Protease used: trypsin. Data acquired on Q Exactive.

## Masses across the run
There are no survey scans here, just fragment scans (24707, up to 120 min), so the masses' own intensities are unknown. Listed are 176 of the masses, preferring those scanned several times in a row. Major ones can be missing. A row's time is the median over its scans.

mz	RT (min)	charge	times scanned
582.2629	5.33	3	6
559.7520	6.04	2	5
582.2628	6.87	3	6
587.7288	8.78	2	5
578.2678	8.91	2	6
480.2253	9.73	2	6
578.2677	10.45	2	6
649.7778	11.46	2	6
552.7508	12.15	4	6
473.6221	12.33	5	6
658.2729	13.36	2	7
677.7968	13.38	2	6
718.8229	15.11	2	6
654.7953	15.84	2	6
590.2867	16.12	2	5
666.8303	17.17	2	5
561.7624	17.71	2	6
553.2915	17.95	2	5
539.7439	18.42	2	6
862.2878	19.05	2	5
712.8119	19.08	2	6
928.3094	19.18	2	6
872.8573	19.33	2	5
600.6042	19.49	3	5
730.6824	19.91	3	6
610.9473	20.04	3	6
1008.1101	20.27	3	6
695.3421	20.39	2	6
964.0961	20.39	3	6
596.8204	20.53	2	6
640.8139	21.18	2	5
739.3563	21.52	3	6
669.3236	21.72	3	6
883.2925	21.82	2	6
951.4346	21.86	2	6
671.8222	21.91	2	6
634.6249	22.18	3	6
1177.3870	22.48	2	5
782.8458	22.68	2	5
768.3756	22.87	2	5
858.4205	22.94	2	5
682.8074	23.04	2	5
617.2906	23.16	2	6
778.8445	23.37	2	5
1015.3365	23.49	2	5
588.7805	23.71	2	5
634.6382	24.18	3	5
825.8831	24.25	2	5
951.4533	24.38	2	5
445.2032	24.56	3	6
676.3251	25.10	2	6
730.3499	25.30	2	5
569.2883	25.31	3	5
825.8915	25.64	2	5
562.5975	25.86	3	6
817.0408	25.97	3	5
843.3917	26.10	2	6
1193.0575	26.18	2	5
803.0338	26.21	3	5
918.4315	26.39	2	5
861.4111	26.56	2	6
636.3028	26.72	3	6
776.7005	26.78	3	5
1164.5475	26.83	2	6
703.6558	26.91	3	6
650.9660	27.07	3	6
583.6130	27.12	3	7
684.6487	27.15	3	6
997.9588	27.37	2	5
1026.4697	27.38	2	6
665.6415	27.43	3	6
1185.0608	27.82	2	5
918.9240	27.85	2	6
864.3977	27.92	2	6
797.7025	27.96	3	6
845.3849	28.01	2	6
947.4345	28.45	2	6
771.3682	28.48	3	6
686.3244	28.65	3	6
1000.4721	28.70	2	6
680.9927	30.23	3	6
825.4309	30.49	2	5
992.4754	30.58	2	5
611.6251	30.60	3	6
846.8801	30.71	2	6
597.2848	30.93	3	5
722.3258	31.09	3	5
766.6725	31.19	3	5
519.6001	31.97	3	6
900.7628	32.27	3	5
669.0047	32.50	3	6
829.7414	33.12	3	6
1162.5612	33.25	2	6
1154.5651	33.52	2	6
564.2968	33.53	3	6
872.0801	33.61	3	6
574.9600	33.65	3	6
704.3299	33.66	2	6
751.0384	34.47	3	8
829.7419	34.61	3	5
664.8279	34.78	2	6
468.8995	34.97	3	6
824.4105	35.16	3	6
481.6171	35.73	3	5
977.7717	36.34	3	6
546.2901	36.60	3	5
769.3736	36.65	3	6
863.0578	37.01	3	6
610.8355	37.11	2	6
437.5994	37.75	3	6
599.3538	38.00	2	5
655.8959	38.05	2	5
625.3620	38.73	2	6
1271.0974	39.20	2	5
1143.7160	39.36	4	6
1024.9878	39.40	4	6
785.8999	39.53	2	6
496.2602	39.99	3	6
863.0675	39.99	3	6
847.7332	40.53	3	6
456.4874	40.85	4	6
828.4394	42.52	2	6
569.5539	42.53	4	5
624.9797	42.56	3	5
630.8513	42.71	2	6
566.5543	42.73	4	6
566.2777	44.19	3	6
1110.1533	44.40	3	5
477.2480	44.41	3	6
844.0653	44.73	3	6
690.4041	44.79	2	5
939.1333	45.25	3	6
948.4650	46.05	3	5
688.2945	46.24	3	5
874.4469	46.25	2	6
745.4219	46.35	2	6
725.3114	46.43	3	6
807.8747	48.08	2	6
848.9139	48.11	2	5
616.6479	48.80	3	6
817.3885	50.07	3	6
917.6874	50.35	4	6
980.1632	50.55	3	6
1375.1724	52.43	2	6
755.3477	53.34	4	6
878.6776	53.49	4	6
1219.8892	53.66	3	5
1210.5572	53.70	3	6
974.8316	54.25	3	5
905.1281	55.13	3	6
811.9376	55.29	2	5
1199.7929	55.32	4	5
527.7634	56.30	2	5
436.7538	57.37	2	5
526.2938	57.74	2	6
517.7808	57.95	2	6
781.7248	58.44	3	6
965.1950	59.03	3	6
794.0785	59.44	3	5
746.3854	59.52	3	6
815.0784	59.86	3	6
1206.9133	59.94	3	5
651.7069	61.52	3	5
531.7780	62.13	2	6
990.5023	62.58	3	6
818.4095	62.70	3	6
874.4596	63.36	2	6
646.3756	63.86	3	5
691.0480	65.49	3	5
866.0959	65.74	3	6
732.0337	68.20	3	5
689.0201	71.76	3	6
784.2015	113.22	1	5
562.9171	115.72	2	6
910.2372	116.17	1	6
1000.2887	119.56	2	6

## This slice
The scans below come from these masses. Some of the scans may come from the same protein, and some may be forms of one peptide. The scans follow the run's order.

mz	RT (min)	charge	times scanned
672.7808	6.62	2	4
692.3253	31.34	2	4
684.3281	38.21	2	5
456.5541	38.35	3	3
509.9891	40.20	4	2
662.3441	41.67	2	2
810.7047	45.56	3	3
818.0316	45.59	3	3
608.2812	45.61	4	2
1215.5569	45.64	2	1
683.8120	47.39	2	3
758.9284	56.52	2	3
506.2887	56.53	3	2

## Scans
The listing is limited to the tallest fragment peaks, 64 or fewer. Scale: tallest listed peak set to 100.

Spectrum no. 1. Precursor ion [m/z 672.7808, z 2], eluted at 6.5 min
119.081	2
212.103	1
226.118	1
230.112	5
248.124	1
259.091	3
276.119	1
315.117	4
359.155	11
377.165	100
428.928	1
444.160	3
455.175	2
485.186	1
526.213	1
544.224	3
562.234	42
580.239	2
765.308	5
Assignments: no ion series assigned
Candidate sequences: unassigned

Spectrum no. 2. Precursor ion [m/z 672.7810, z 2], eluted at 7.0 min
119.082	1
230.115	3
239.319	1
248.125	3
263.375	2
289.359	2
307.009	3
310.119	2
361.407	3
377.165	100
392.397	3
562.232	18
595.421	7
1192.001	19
Assignments: 248.125 is a(3)
Candidate sequences: {"TSSESSWDGSSSK": 0.25}

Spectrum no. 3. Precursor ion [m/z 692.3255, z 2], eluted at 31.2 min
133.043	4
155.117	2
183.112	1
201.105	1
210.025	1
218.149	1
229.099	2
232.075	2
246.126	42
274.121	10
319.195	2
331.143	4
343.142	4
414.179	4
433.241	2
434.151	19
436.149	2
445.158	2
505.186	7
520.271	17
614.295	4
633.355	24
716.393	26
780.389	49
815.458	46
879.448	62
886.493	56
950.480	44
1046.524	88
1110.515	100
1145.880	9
Assignments: 218.149 is y(2), 319.195 is y(3), 433.241 is y(4), 520.271 is y(5), 633.355 is y(6), 780.389 is y(7), 879.448 is y(8), 1110.515 is y(10), 274.121 is b(2), 434.151 is b(3), 505.186 is b(4), 716.393 is y(7)-CH4SO, 815.458 is y(8)-CH4SO, 886.493 is y(9)-CH4SO, 1046.524 is y(10)-CH4SO, 133.043 is a(1), 246.126 is a(2), 232.075 is int C[+57.0215]A, 331.143 is int C[+57.0215]AV
Candidate sequences: {"C[+57.0215]LC[+57.0215]AVM[+15.9949]LSNTAK": 0.99}

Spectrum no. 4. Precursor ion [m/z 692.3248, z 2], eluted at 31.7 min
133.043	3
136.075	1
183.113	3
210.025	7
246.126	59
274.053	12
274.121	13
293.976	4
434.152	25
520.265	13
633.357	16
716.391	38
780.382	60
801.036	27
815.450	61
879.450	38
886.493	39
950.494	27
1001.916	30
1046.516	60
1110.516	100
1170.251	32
Same precursor as scan 3. Shared peaks include that scan's b(2), b(3), y(5), y(6), y(7), y(8) and y(10).
Assignments: 520.265 is y(5), 633.357 is y(6), 780.382 is y(7), 879.450 is y(8), 950.494 is y(9), 1110.516 is y(10), 274.121 is b(2), 434.152 is b(3), 716.391 is y(7)-CH4SO, 886.493 is y(9)-CH4SO, 1046.516 is y(10)-CH4SO, 133.043 is a(1), 246.126 is a(2)
Candidate sequences: {"C[+57.0215]LC[+57.0215]AVM[+15.9949]LSNTAK": 0.99}

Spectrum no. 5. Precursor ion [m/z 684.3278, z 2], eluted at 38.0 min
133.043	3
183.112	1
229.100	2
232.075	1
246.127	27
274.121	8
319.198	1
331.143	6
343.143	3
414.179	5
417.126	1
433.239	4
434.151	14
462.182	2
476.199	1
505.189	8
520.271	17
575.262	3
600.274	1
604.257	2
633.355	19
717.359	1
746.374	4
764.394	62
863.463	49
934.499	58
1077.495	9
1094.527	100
Compared with scan 4, this peptide measures about 15.99 Da lighter. Shared peaks include that scan's b(2), b(3), y(5) and y(6). Shifted by that mass: that scan's y(7) to 764.394, y(8) to 863.463, y(9) to 934.499, y(10) to 1094.527.
Assignments: 319.198 is y(3), 433.239 is y(4), 520.271 is y(5), 633.355 is y(6), 764.394 is y(7), 863.463 is y(8), 934.499 is y(9), 1094.527 is y(10), 274.121 is b(2), 434.151 is b(3), 505.189 is b(4), 604.257 is b(5), 1077.495 is y(10)-NH3, 133.043 is a(1), 246.127 is a(2), 232.075 is int C[+57.0215]A, 331.143 is int C[+57.0215]AV, 462.182 is int C[+57.0215]AVM
Candidate sequences: {"C[+57.0215]LC[+57.0215]AVMLSNTAK": 0.99}

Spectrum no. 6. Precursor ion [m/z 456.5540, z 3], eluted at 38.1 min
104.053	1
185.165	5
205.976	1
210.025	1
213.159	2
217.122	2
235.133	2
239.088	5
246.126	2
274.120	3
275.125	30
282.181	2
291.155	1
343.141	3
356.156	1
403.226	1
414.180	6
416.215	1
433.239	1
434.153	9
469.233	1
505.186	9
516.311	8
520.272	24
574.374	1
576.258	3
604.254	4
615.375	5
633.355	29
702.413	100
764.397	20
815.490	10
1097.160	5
Same neutral mass as scan 5, at another charge and at about the same time. The peaks in common include scan 5's b(2), b(3), b(4), b(5), y(4), y(5), y(6) and y(7).
Assignments: 433.239 is y(4), 217.122 is y(4)^2, 520.272 is y(5), 633.355 is y(6), 764.397 is y(7), 274.120 is b(2), 434.153 is b(3), 505.186 is b(4), 604.254 is b(5), 416.215 is y(4)-NH3, 246.126 is a(2), 576.258 is a(5), 104.053 is imm M
Candidate sequences: {"C[+57.0215]LC[+57.0215]AVMLSNTAK": 0.99}

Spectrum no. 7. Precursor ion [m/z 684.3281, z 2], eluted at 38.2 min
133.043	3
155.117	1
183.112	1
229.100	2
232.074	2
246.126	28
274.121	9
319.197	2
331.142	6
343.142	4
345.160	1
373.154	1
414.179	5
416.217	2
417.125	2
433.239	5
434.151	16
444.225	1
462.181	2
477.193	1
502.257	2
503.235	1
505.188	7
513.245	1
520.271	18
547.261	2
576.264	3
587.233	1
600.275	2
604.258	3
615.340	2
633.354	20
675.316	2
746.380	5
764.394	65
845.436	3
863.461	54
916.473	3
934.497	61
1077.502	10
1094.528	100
The same precursor as scan 5 and at about the same time. Recurring here: that scan's y(3), y(4), y(5), y(6), y(7), y(8), y(9) and y(10).
Assignments: 319.197 is y(3), 433.239 is y(4), 520.271 is y(5), 633.354 is y(6), 764.394 is y(7), 863.461 is y(8), 934.497 is y(9), 1094.528 is y(10), 274.121 is b(2), 434.151 is b(3), 505.188 is b(4), 604.258 is b(5), 416.217 is y(4)-NH3, 502.257 is y(5)-H2O, 615.340 is y(6)-H2O, 746.380 is y(7)-H2O, 1077.502 is y(10)-NH3, 133.043 is a(1), 246.126 is a(2), 477.193 is a(4), 576.264 is a(5), 675.316 is parent-H2O^2, 232.074 is int C[+57.0215]A, 331.142 is int C[+57.0215]AV, 345.160 is int LC[+57.0215]A, 444.225 is int LC[+57.0215]AV, 462.181 is int C[+57.0215]AVM
Candidate sequences: {"C[+57.0215]LC[+57.0215]AVMLSNTAK": 0.99}

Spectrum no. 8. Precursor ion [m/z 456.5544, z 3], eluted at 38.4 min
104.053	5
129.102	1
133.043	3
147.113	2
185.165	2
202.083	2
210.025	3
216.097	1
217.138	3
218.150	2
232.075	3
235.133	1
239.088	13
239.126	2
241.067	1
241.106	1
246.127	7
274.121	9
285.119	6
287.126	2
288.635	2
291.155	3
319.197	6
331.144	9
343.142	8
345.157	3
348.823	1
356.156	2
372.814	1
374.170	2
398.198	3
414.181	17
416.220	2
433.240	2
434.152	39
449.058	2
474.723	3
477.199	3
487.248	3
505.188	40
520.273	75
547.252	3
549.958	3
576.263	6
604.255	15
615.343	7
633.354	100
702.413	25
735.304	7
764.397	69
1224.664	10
The same neutral mass as scan 7, in a different charge state and at about the same time. Shared peaks include scan 7's b(3), b(4), b(5), y(3), y(4), y(5), y(6) and y(7).
Assignments: 147.113 is y(1), 218.150 is y(2), 319.197 is y(3), 433.240 is y(4), 520.273 is y(5), 633.354 is y(6), 764.397 is y(7), 274.121 is b(2), 434.152 is b(3), 505.188 is b(4), 604.255 is b(5), 735.304 is b(6), 129.102 is y(1)-H2O, 615.343 is y(6)-H2O, 133.043 is a(1), 246.127 is a(2), 576.263 is a(5), 202.083 is int SN, 216.097 is int NT, 232.075 is int C[+57.0215]A, 331.144 is int C[+57.0215]AV, 345.157 is int LC[+57.0215]A, 104.053 is imm M
Candidate sequences: {"C[+57.0215]LC[+57.0215]AVMLSNTAK": 0.99}

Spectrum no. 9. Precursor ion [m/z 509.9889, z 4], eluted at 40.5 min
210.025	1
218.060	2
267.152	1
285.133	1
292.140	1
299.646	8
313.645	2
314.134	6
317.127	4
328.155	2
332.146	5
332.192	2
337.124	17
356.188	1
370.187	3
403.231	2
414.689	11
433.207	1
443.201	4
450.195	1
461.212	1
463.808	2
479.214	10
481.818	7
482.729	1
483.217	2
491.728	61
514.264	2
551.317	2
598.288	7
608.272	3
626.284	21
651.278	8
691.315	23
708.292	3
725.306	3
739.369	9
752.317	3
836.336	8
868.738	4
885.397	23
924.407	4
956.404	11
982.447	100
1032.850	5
Assignments: 332.192 is y(3), 403.231 is y(4), 691.315 is y(6), 414.689 is y(7)^2, 885.397 is y(8), 443.201 is y(8)^2, 982.447 is y(9), 491.728 is y(9)^2, 328.155 is y(9)^3, 332.146 is b(3), 479.214 is b(4), 626.284 is b(5), 313.645 is b(5)^2, 739.369 is b(6), 370.187 is b(6)^2, 450.195 is b(7)^2, 956.404 is b(8), 514.264 is y(5)-NH3, 483.217 is y(9)-NH3^2, 314.134 is b(3)-H2O, 461.212 is b(4)-H2O, 608.272 is b(5)-H2O, 598.288 is a(5), 218.060 is int C[+57.0215]G, 285.133 is int HF, 292.140 is int PGH, 317.127 is int C[+57.0215]GV
Candidate sequences: {"GHHFFLC[+57.0215]GVPGHC[+57.0215]QAGQK": 0.99}

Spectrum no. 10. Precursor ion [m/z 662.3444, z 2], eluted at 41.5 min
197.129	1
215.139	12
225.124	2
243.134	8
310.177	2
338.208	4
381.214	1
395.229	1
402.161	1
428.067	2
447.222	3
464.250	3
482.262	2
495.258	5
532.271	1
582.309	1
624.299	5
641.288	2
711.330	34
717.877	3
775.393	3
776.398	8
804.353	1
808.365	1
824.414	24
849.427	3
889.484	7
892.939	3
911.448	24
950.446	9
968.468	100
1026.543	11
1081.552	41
Assignments: 310.177 is y(2), 381.214 is y(3), 495.258 is y(4), 624.299 is y(5), 711.330 is y(6), 824.414 is y(7), 911.448 is y(8), 968.468 is y(9), 1081.552 is y(10), 243.134 is b(2), 447.222 is y(8)-H2O^2, 532.271 is y(10)-H2O^2, 225.124 is b(2)-H2O, 338.208 is b(3)-H2O, 395.229 is b(4)-H2O, 482.262 is b(5)-H2O, 215.139 is a(2), 402.161 is int SENA
Candidate sequences: {"ELLGSLSENAYK": 0.99}

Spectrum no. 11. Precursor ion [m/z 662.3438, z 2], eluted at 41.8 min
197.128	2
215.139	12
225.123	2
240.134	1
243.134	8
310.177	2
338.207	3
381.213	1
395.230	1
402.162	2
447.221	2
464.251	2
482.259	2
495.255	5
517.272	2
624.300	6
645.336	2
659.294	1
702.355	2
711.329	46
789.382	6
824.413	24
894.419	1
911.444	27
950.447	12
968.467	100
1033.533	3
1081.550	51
The same precursor as scan 10 and at about the same time. The peaks in common include that scan's y(3), y(4), y(5), y(6), y(7), y(8), y(9) and y(10).
Assignments: 310.177 is y(2), 381.213 is y(3), 495.255 is y(4), 624.300 is y(5), 711.329 is y(6), 824.413 is y(7), 911.444 is y(8), 968.467 is y(9), 1081.550 is y(10), 243.134 is b(2), 894.419 is y(8)-NH3, 447.221 is y(8)-H2O^2, 225.123 is b(2)-H2O, 338.207 is b(3)-H2O, 395.230 is b(4)-H2O, 482.259 is b(5)-H2O, 215.139 is a(2), 402.162 is int SENA
Candidate sequences: {"ELLGSLSENAYK": 0.99}

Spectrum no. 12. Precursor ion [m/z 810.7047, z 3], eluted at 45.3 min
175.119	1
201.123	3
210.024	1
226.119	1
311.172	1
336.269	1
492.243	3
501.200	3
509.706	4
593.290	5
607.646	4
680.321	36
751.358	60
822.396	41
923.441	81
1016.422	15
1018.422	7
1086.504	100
Assignments: 175.119 is y(1), 492.243 is y(4), 593.290 is y(5), 680.321 is y(6), 751.358 is y(7), 822.396 is y(8), 923.441 is y(9), 1086.504 is y(10), 311.172 is b(4), 1016.422 is b(11), 201.123 is int SL, 226.119 is int PAG
Candidate sequences: {"AAAPAGC[+57.0215]C[+57.0215]SGIQSLYTAASTTTDR": 0.90}

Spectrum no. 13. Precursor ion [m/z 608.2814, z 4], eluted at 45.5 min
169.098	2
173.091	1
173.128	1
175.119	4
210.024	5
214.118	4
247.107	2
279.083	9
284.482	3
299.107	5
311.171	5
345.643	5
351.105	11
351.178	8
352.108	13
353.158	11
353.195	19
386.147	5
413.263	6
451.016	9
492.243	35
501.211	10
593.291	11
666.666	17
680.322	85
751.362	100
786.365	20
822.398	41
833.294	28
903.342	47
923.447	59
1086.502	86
The same neutral mass as scan 12, at another charge and at about the same time. The peaks in common include scan 12's y(1), y(4), y(5), y(6), y(7), y(8), y(9) and y(10).
Assignments: 175.119 is y(1), 492.243 is y(4), 593.291 is y(5), 680.322 is y(6), 751.362 is y(7), 822.398 is y(8), 923.447 is y(9), 1086.502 is y(10), 214.118 is b(3), 311.171 is b(4), 903.342 is b(10), 169.098 is int AP, 173.091 is int TA, 386.147 is int PAGC[+57.0215]
Candidate sequences: {"AAAPAGC[+57.0215]C[+57.0215]SGIQSLYTAASTTTDR": 0.90}

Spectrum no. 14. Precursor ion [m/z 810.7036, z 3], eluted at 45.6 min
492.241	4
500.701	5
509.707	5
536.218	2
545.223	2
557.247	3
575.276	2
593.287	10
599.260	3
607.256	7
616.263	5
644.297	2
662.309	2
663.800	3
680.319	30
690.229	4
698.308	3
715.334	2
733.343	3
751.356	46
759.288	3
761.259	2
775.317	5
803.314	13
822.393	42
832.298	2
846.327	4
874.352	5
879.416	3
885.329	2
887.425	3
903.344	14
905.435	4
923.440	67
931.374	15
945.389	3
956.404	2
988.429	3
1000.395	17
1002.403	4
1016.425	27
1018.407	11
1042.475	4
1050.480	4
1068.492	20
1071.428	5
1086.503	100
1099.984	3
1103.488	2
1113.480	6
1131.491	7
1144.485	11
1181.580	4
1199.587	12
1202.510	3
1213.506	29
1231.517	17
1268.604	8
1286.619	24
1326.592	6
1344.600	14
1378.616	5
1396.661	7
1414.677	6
Same precursor as scan 12 and at about the same time. The peaks in common include scan 12's b(11), y(4), y(5), y(6), y(7), y(8), y(9) and y(10).
Assignments: 492.241 is y(4), 593.287 is y(5), 680.319 is y(6), 751.356 is y(7), 822.393 is y(8), 923.440 is y(9), 1086.503 is y(10), 1199.587 is y(11), 1286.619 is y(12), 1414.677 is y(13), 599.260 is b(7), 759.288 is b(8), 846.327 is b(9), 903.344 is b(10), 1016.425 is b(11), 1144.485 is b(12), 1231.517 is b(13), 1344.600 is b(14), 575.276 is y(5)-H2O, 662.309 is y(6)-H2O, 733.343 is y(7)-H2O, 905.435 is y(9)-H2O, 1068.492 is y(10)-H2O, 1181.580 is y(11)-H2O, 1268.604 is y(12)-H2O, 1396.661 is y(13)-H2O, 1099.984 is y(21)-H2O^2, 885.329 is b(10)-H2O, 1213.506 is b(13)-H2O, 1326.592 is b(14)-H2O, 988.429 is a(11)
Candidate sequences: {"AAAPAGC[+57.0215]C[+57.0215]SGIQSLYTAASTTTDR": 0.99}

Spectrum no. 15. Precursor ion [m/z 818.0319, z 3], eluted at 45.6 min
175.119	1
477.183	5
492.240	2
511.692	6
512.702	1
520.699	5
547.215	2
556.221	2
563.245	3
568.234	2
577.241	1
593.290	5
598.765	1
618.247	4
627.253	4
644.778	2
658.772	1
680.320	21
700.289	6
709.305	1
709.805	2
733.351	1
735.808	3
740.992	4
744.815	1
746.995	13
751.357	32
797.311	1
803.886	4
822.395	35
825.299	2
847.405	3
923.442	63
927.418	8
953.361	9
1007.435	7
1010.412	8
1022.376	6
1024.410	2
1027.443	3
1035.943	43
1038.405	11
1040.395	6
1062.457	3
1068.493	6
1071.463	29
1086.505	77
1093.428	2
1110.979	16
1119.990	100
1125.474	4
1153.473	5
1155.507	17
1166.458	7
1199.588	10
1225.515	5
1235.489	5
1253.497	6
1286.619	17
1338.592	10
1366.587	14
Assignments: no ion series assigned
Candidate sequences: none found

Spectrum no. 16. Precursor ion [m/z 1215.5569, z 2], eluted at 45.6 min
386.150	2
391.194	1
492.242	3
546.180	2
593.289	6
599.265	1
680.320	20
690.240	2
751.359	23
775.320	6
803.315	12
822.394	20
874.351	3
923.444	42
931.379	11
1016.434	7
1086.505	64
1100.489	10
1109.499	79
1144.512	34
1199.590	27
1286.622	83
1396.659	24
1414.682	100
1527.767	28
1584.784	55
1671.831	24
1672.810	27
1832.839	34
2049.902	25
The same neutral mass as scan 13, at another charge and at about the same time. Shared peaks include that scan's y(4), y(5), y(6), y(7), y(8), y(9) and y(10).
Assignments: 391.194 is y(3), 492.242 is y(4), 593.289 is y(5), 680.320 is y(6), 751.359 is y(7), 822.394 is y(8), 923.444 is y(9), 1086.505 is y(10), 1199.590 is y(11), 1286.622 is y(12), 1414.682 is y(13), 1527.767 is y(14), 1584.784 is y(15), 1671.831 is y(16), 1144.512 is y(22)^2, 599.265 is b(7), 1016.434 is b(11), 1396.659 is y(13)-H2O, 1100.489 is y(21)-NH3^2, 386.150 is int PAGC[+57.0215], 546.180 is int PAGC[+57.0215]C[+57.0215]
Candidate sequences: {"AAAPAGC[+57.0215]C[+57.0215]SGIQSLYTAASTTTDR": 0.99}

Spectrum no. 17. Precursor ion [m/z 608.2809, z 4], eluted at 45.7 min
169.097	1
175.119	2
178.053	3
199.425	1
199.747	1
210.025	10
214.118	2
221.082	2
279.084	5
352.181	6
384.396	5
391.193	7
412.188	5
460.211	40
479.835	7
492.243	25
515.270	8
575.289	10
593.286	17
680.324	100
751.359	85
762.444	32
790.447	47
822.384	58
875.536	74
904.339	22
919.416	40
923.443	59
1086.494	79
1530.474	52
Same precursor as scan 13 and at about the same time. Recurring here: scan 13's y(1), y(4), y(5), y(6), y(7), y(8), y(9) and y(10).
Assignments: 175.119 is y(1), 391.193 is y(3), 492.243 is y(4), 593.286 is y(5), 680.324 is y(6), 751.359 is y(7), 822.384 is y(8), 923.443 is y(9), 1086.494 is y(10), 214.118 is b(3), 169.097 is int AP
Candidate sequences: {"AAAPAGC[+57.0215]C[+57.0215]SGIQSLYTAASTTTDR": 0.90}

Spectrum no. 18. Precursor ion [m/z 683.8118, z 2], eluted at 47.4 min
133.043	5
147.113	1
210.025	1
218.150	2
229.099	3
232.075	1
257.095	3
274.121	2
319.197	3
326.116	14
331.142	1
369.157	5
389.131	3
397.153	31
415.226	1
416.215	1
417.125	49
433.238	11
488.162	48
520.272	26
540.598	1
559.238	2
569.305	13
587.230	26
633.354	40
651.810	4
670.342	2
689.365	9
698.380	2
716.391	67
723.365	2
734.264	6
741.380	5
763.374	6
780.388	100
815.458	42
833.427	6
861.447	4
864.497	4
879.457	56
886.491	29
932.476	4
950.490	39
Against scan 4, the neutral mass is about 17.03 Da lighter. Recurring here: scan 4's y(5), y(6), y(7), y(8) and y(9). Moved by the same mass: that scan's b(2) to 257.095, b(3) to 417.125.
Assignments: 147.113 is y(1), 218.150 is y(2), 319.197 is y(3), 433.238 is y(4), 520.272 is y(5), 633.354 is y(6), 780.388 is y(7), 879.457 is y(8), 950.490 is y(9), 257.095 is b(2), 417.125 is b(3), 488.162 is b(4), 587.230 is b(5), 734.264 is b(6), 415.226 is y(4)-H2O, 416.215 is y(4)-NH3, 716.391 is y(7)-CH4SO, 815.458 is y(8)-CH4SO, 861.447 is y(8)-H2O, 886.491 is y(9)-CH4SO, 932.476 is y(9)-H2O, 229.099 is a(2), 389.131 is a(3), 559.238 is a(5), 651.810 is parent-CH4SO^2, 232.075 is int C[+57.0215]A, 274.121 is int LC[+57.0215], 331.142 is int C[+57.0215]AV, 133.043 is imm C(cam)
Candidate sequences: {"C[+39.9949]LC[+57.0215]AVM[+15.9949]LSNTAK": 0.75}

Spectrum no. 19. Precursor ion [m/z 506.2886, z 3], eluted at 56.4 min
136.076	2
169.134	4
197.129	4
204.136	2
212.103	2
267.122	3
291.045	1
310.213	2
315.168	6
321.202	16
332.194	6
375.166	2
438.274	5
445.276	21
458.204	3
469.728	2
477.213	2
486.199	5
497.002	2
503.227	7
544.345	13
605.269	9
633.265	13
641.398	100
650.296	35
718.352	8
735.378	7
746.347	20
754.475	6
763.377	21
Assignments: 204.136 is y(2), 332.194 is y(3), 445.276 is y(4), 544.345 is y(5), 641.398 is y(6), 321.202 is y(6)^2, 754.475 is y(7), 503.227 is b(5), 650.296 is b(6), 763.377 is b(7), 315.168 is y(3)-NH3, 486.199 is b(5)-NH3, 633.265 is b(6)-NH3, 746.347 is b(7)-NH3, 735.378 is a(7), 169.134 is int PV-CO, 197.129 is int PV, 212.103 is int PN, 310.213 is int LPV, 375.166 is int PNY, 438.274 is int PVIQ, 136.076 is imm Y
Candidate sequences: {"AGPNYFILPVIQGK": 0.99}

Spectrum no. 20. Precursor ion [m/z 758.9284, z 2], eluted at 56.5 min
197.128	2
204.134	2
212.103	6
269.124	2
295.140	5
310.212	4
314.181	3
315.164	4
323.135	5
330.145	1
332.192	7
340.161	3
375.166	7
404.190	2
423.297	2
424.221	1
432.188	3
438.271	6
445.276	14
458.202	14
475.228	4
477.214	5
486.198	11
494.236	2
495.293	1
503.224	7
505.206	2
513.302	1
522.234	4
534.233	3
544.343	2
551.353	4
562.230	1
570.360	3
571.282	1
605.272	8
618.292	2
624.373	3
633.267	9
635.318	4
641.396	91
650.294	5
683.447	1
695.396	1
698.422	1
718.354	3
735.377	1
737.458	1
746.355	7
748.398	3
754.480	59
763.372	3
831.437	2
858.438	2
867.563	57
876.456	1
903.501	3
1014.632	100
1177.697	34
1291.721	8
The same neutral mass as scan 19, at another charge and at about the same time. Shared peaks include that scan's b(6), b(7), y(2), y(3), y(4), y(5), y(6) and y(7).
Assignments: 204.134 is y(2), 332.192 is y(3), 445.276 is y(4), 544.343 is y(5), 641.396 is y(6), 754.480 is y(7), 867.563 is y(8), 1014.632 is y(9), 1177.697 is y(10), 340.161 is b(4), 503.224 is b(5), 650.294 is b(6), 763.372 is b(7), 876.456 is b(8), 314.181 is y(3)-H2O, 315.164 is y(3)-NH3, 624.373 is y(6)-NH3, 737.458 is y(7)-NH3, 323.135 is b(4)-NH3, 486.198 is b(5)-NH3, 633.267 is b(6)-NH3, 746.355 is b(7)-NH3, 475.228 is a(5), 735.377 is a(7), 197.128 is int PV, 212.103 is int PN, 269.124 is int GPN, 310.212 is int LPV, 375.166 is int PNY, 423.297 is int ILPV, 424.221 is int YFI, 432.188 is int GPNY, 438.271 is int PVIQ, 495.293 is int PVIQG, 522.234 is int PNYF, 635.318 is int PNYFI, 748.398 is int PNYFIL
Candidate sequences: {"AGPNYFILPVIQGK": 0.99}

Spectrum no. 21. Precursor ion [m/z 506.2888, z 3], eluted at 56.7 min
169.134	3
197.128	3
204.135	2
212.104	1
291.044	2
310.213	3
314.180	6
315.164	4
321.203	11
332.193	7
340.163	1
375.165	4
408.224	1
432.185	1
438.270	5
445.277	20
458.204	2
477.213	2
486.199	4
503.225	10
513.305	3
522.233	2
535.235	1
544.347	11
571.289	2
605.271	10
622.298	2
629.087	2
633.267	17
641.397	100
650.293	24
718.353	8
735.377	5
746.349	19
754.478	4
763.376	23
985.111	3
The same precursor as scan 19 and at about the same time. The peaks in common include that scan's b(7), y(2), y(3), y(4), y(5), y(6), y(6)^2 and y(7).
Assignments: 204.135 is y(2), 332.193 is y(3), 445.277 is y(4), 544.347 is y(5), 641.397 is y(6), 321.203 is y(6)^2, 754.478 is y(7), 340.163 is b(4), 503.225 is b(5), 650.293 is b(6), 763.376 is b(7), 314.180 is y(3)-H2O, 315.164 is y(3)-NH3, 486.199 is b(5)-NH3, 633.267 is b(6)-NH3, 746.349 is b(7)-NH3, 622.298 is a(6), 735.377 is a(7), 169.134 is int PV-CO, 197.128 is int PV, 212.104 is int PN, 310.213 is int LPV, 375.165 is int PNY, 432.185 is int GPNY, 438.270 is int PVIQ, 522.233 is int PNYF
Candidate sequences: {"AGPNYFILPVIQGK": 0.99}

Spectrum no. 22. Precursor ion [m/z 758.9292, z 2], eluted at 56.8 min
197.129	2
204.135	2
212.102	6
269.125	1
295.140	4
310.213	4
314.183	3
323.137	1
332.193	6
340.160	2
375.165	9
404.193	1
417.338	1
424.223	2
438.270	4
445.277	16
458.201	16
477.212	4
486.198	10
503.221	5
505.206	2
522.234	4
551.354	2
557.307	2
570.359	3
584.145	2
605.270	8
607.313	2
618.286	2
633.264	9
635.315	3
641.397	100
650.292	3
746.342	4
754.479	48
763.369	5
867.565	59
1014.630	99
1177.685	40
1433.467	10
Same neutral mass as scan 19, in a different charge state and at about the same time. Shared peaks include scan 19's b(5), b(6), b(7), y(2), y(3), y(4), y(6) and y(7).
Assignments: 204.135 is y(2), 332.193 is y(3), 445.277 is y(4), 641.397 is y(6), 754.479 is y(7), 867.565 is y(8), 1014.630 is y(9), 1177.685 is y(10), 340.160 is b(4), 503.221 is b(5), 650.292 is b(6), 763.369 is b(7), 314.183 is y(3)-H2O, 323.137 is b(4)-NH3, 486.198 is b(5)-NH3, 633.264 is b(6)-NH3, 746.342 is b(7)-NH3, 197.129 is int PV, 212.102 is int PN, 269.125 is int GPN, 310.213 is int LPV, 375.165 is int PNY, 424.223 is int YFI, 438.270 is int PVIQ, 522.234 is int PNYF, 635.315 is int PNYFI
Candidate sequences: {"AGPNYFILPVIQGK": 0.99}

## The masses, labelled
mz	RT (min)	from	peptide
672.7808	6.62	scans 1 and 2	TSSESSWDGSSSK (only a guess)
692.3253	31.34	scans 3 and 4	C[+57.0215]LC[+57.0215]AVM[+15.9949]LSNTAK
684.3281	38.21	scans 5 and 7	C[+57.0215]LC[+57.0215]AVMLSNTAK
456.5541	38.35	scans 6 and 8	C[+57.0215]LC[+57.0215]AVMLSNTAK
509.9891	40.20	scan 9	GHHFFLC[+57.0215]GVPGHC[+57.0215]QAGQK
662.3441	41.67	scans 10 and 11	ELLGSLSENAYK
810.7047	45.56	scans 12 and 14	AAAPAGC[+57.0215]C[+57.0215]SGIQSLYTAASTTTDR
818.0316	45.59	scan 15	unknown
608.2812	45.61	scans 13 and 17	AAAPAGC[+57.0215]C[+57.0215]SGIQSLYTAASTTTDR
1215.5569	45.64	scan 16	AAAPAGC[+57.0215]C[+57.0215]SGIQSLYTAASTTTDR
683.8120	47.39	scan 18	C[+39.9949]LC[+57.0215]AVM[+15.9949]LSNTAK (uncertain)
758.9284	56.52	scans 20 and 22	AGPNYFILPVIQGK
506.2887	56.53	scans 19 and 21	AGPNYFILPVIQGK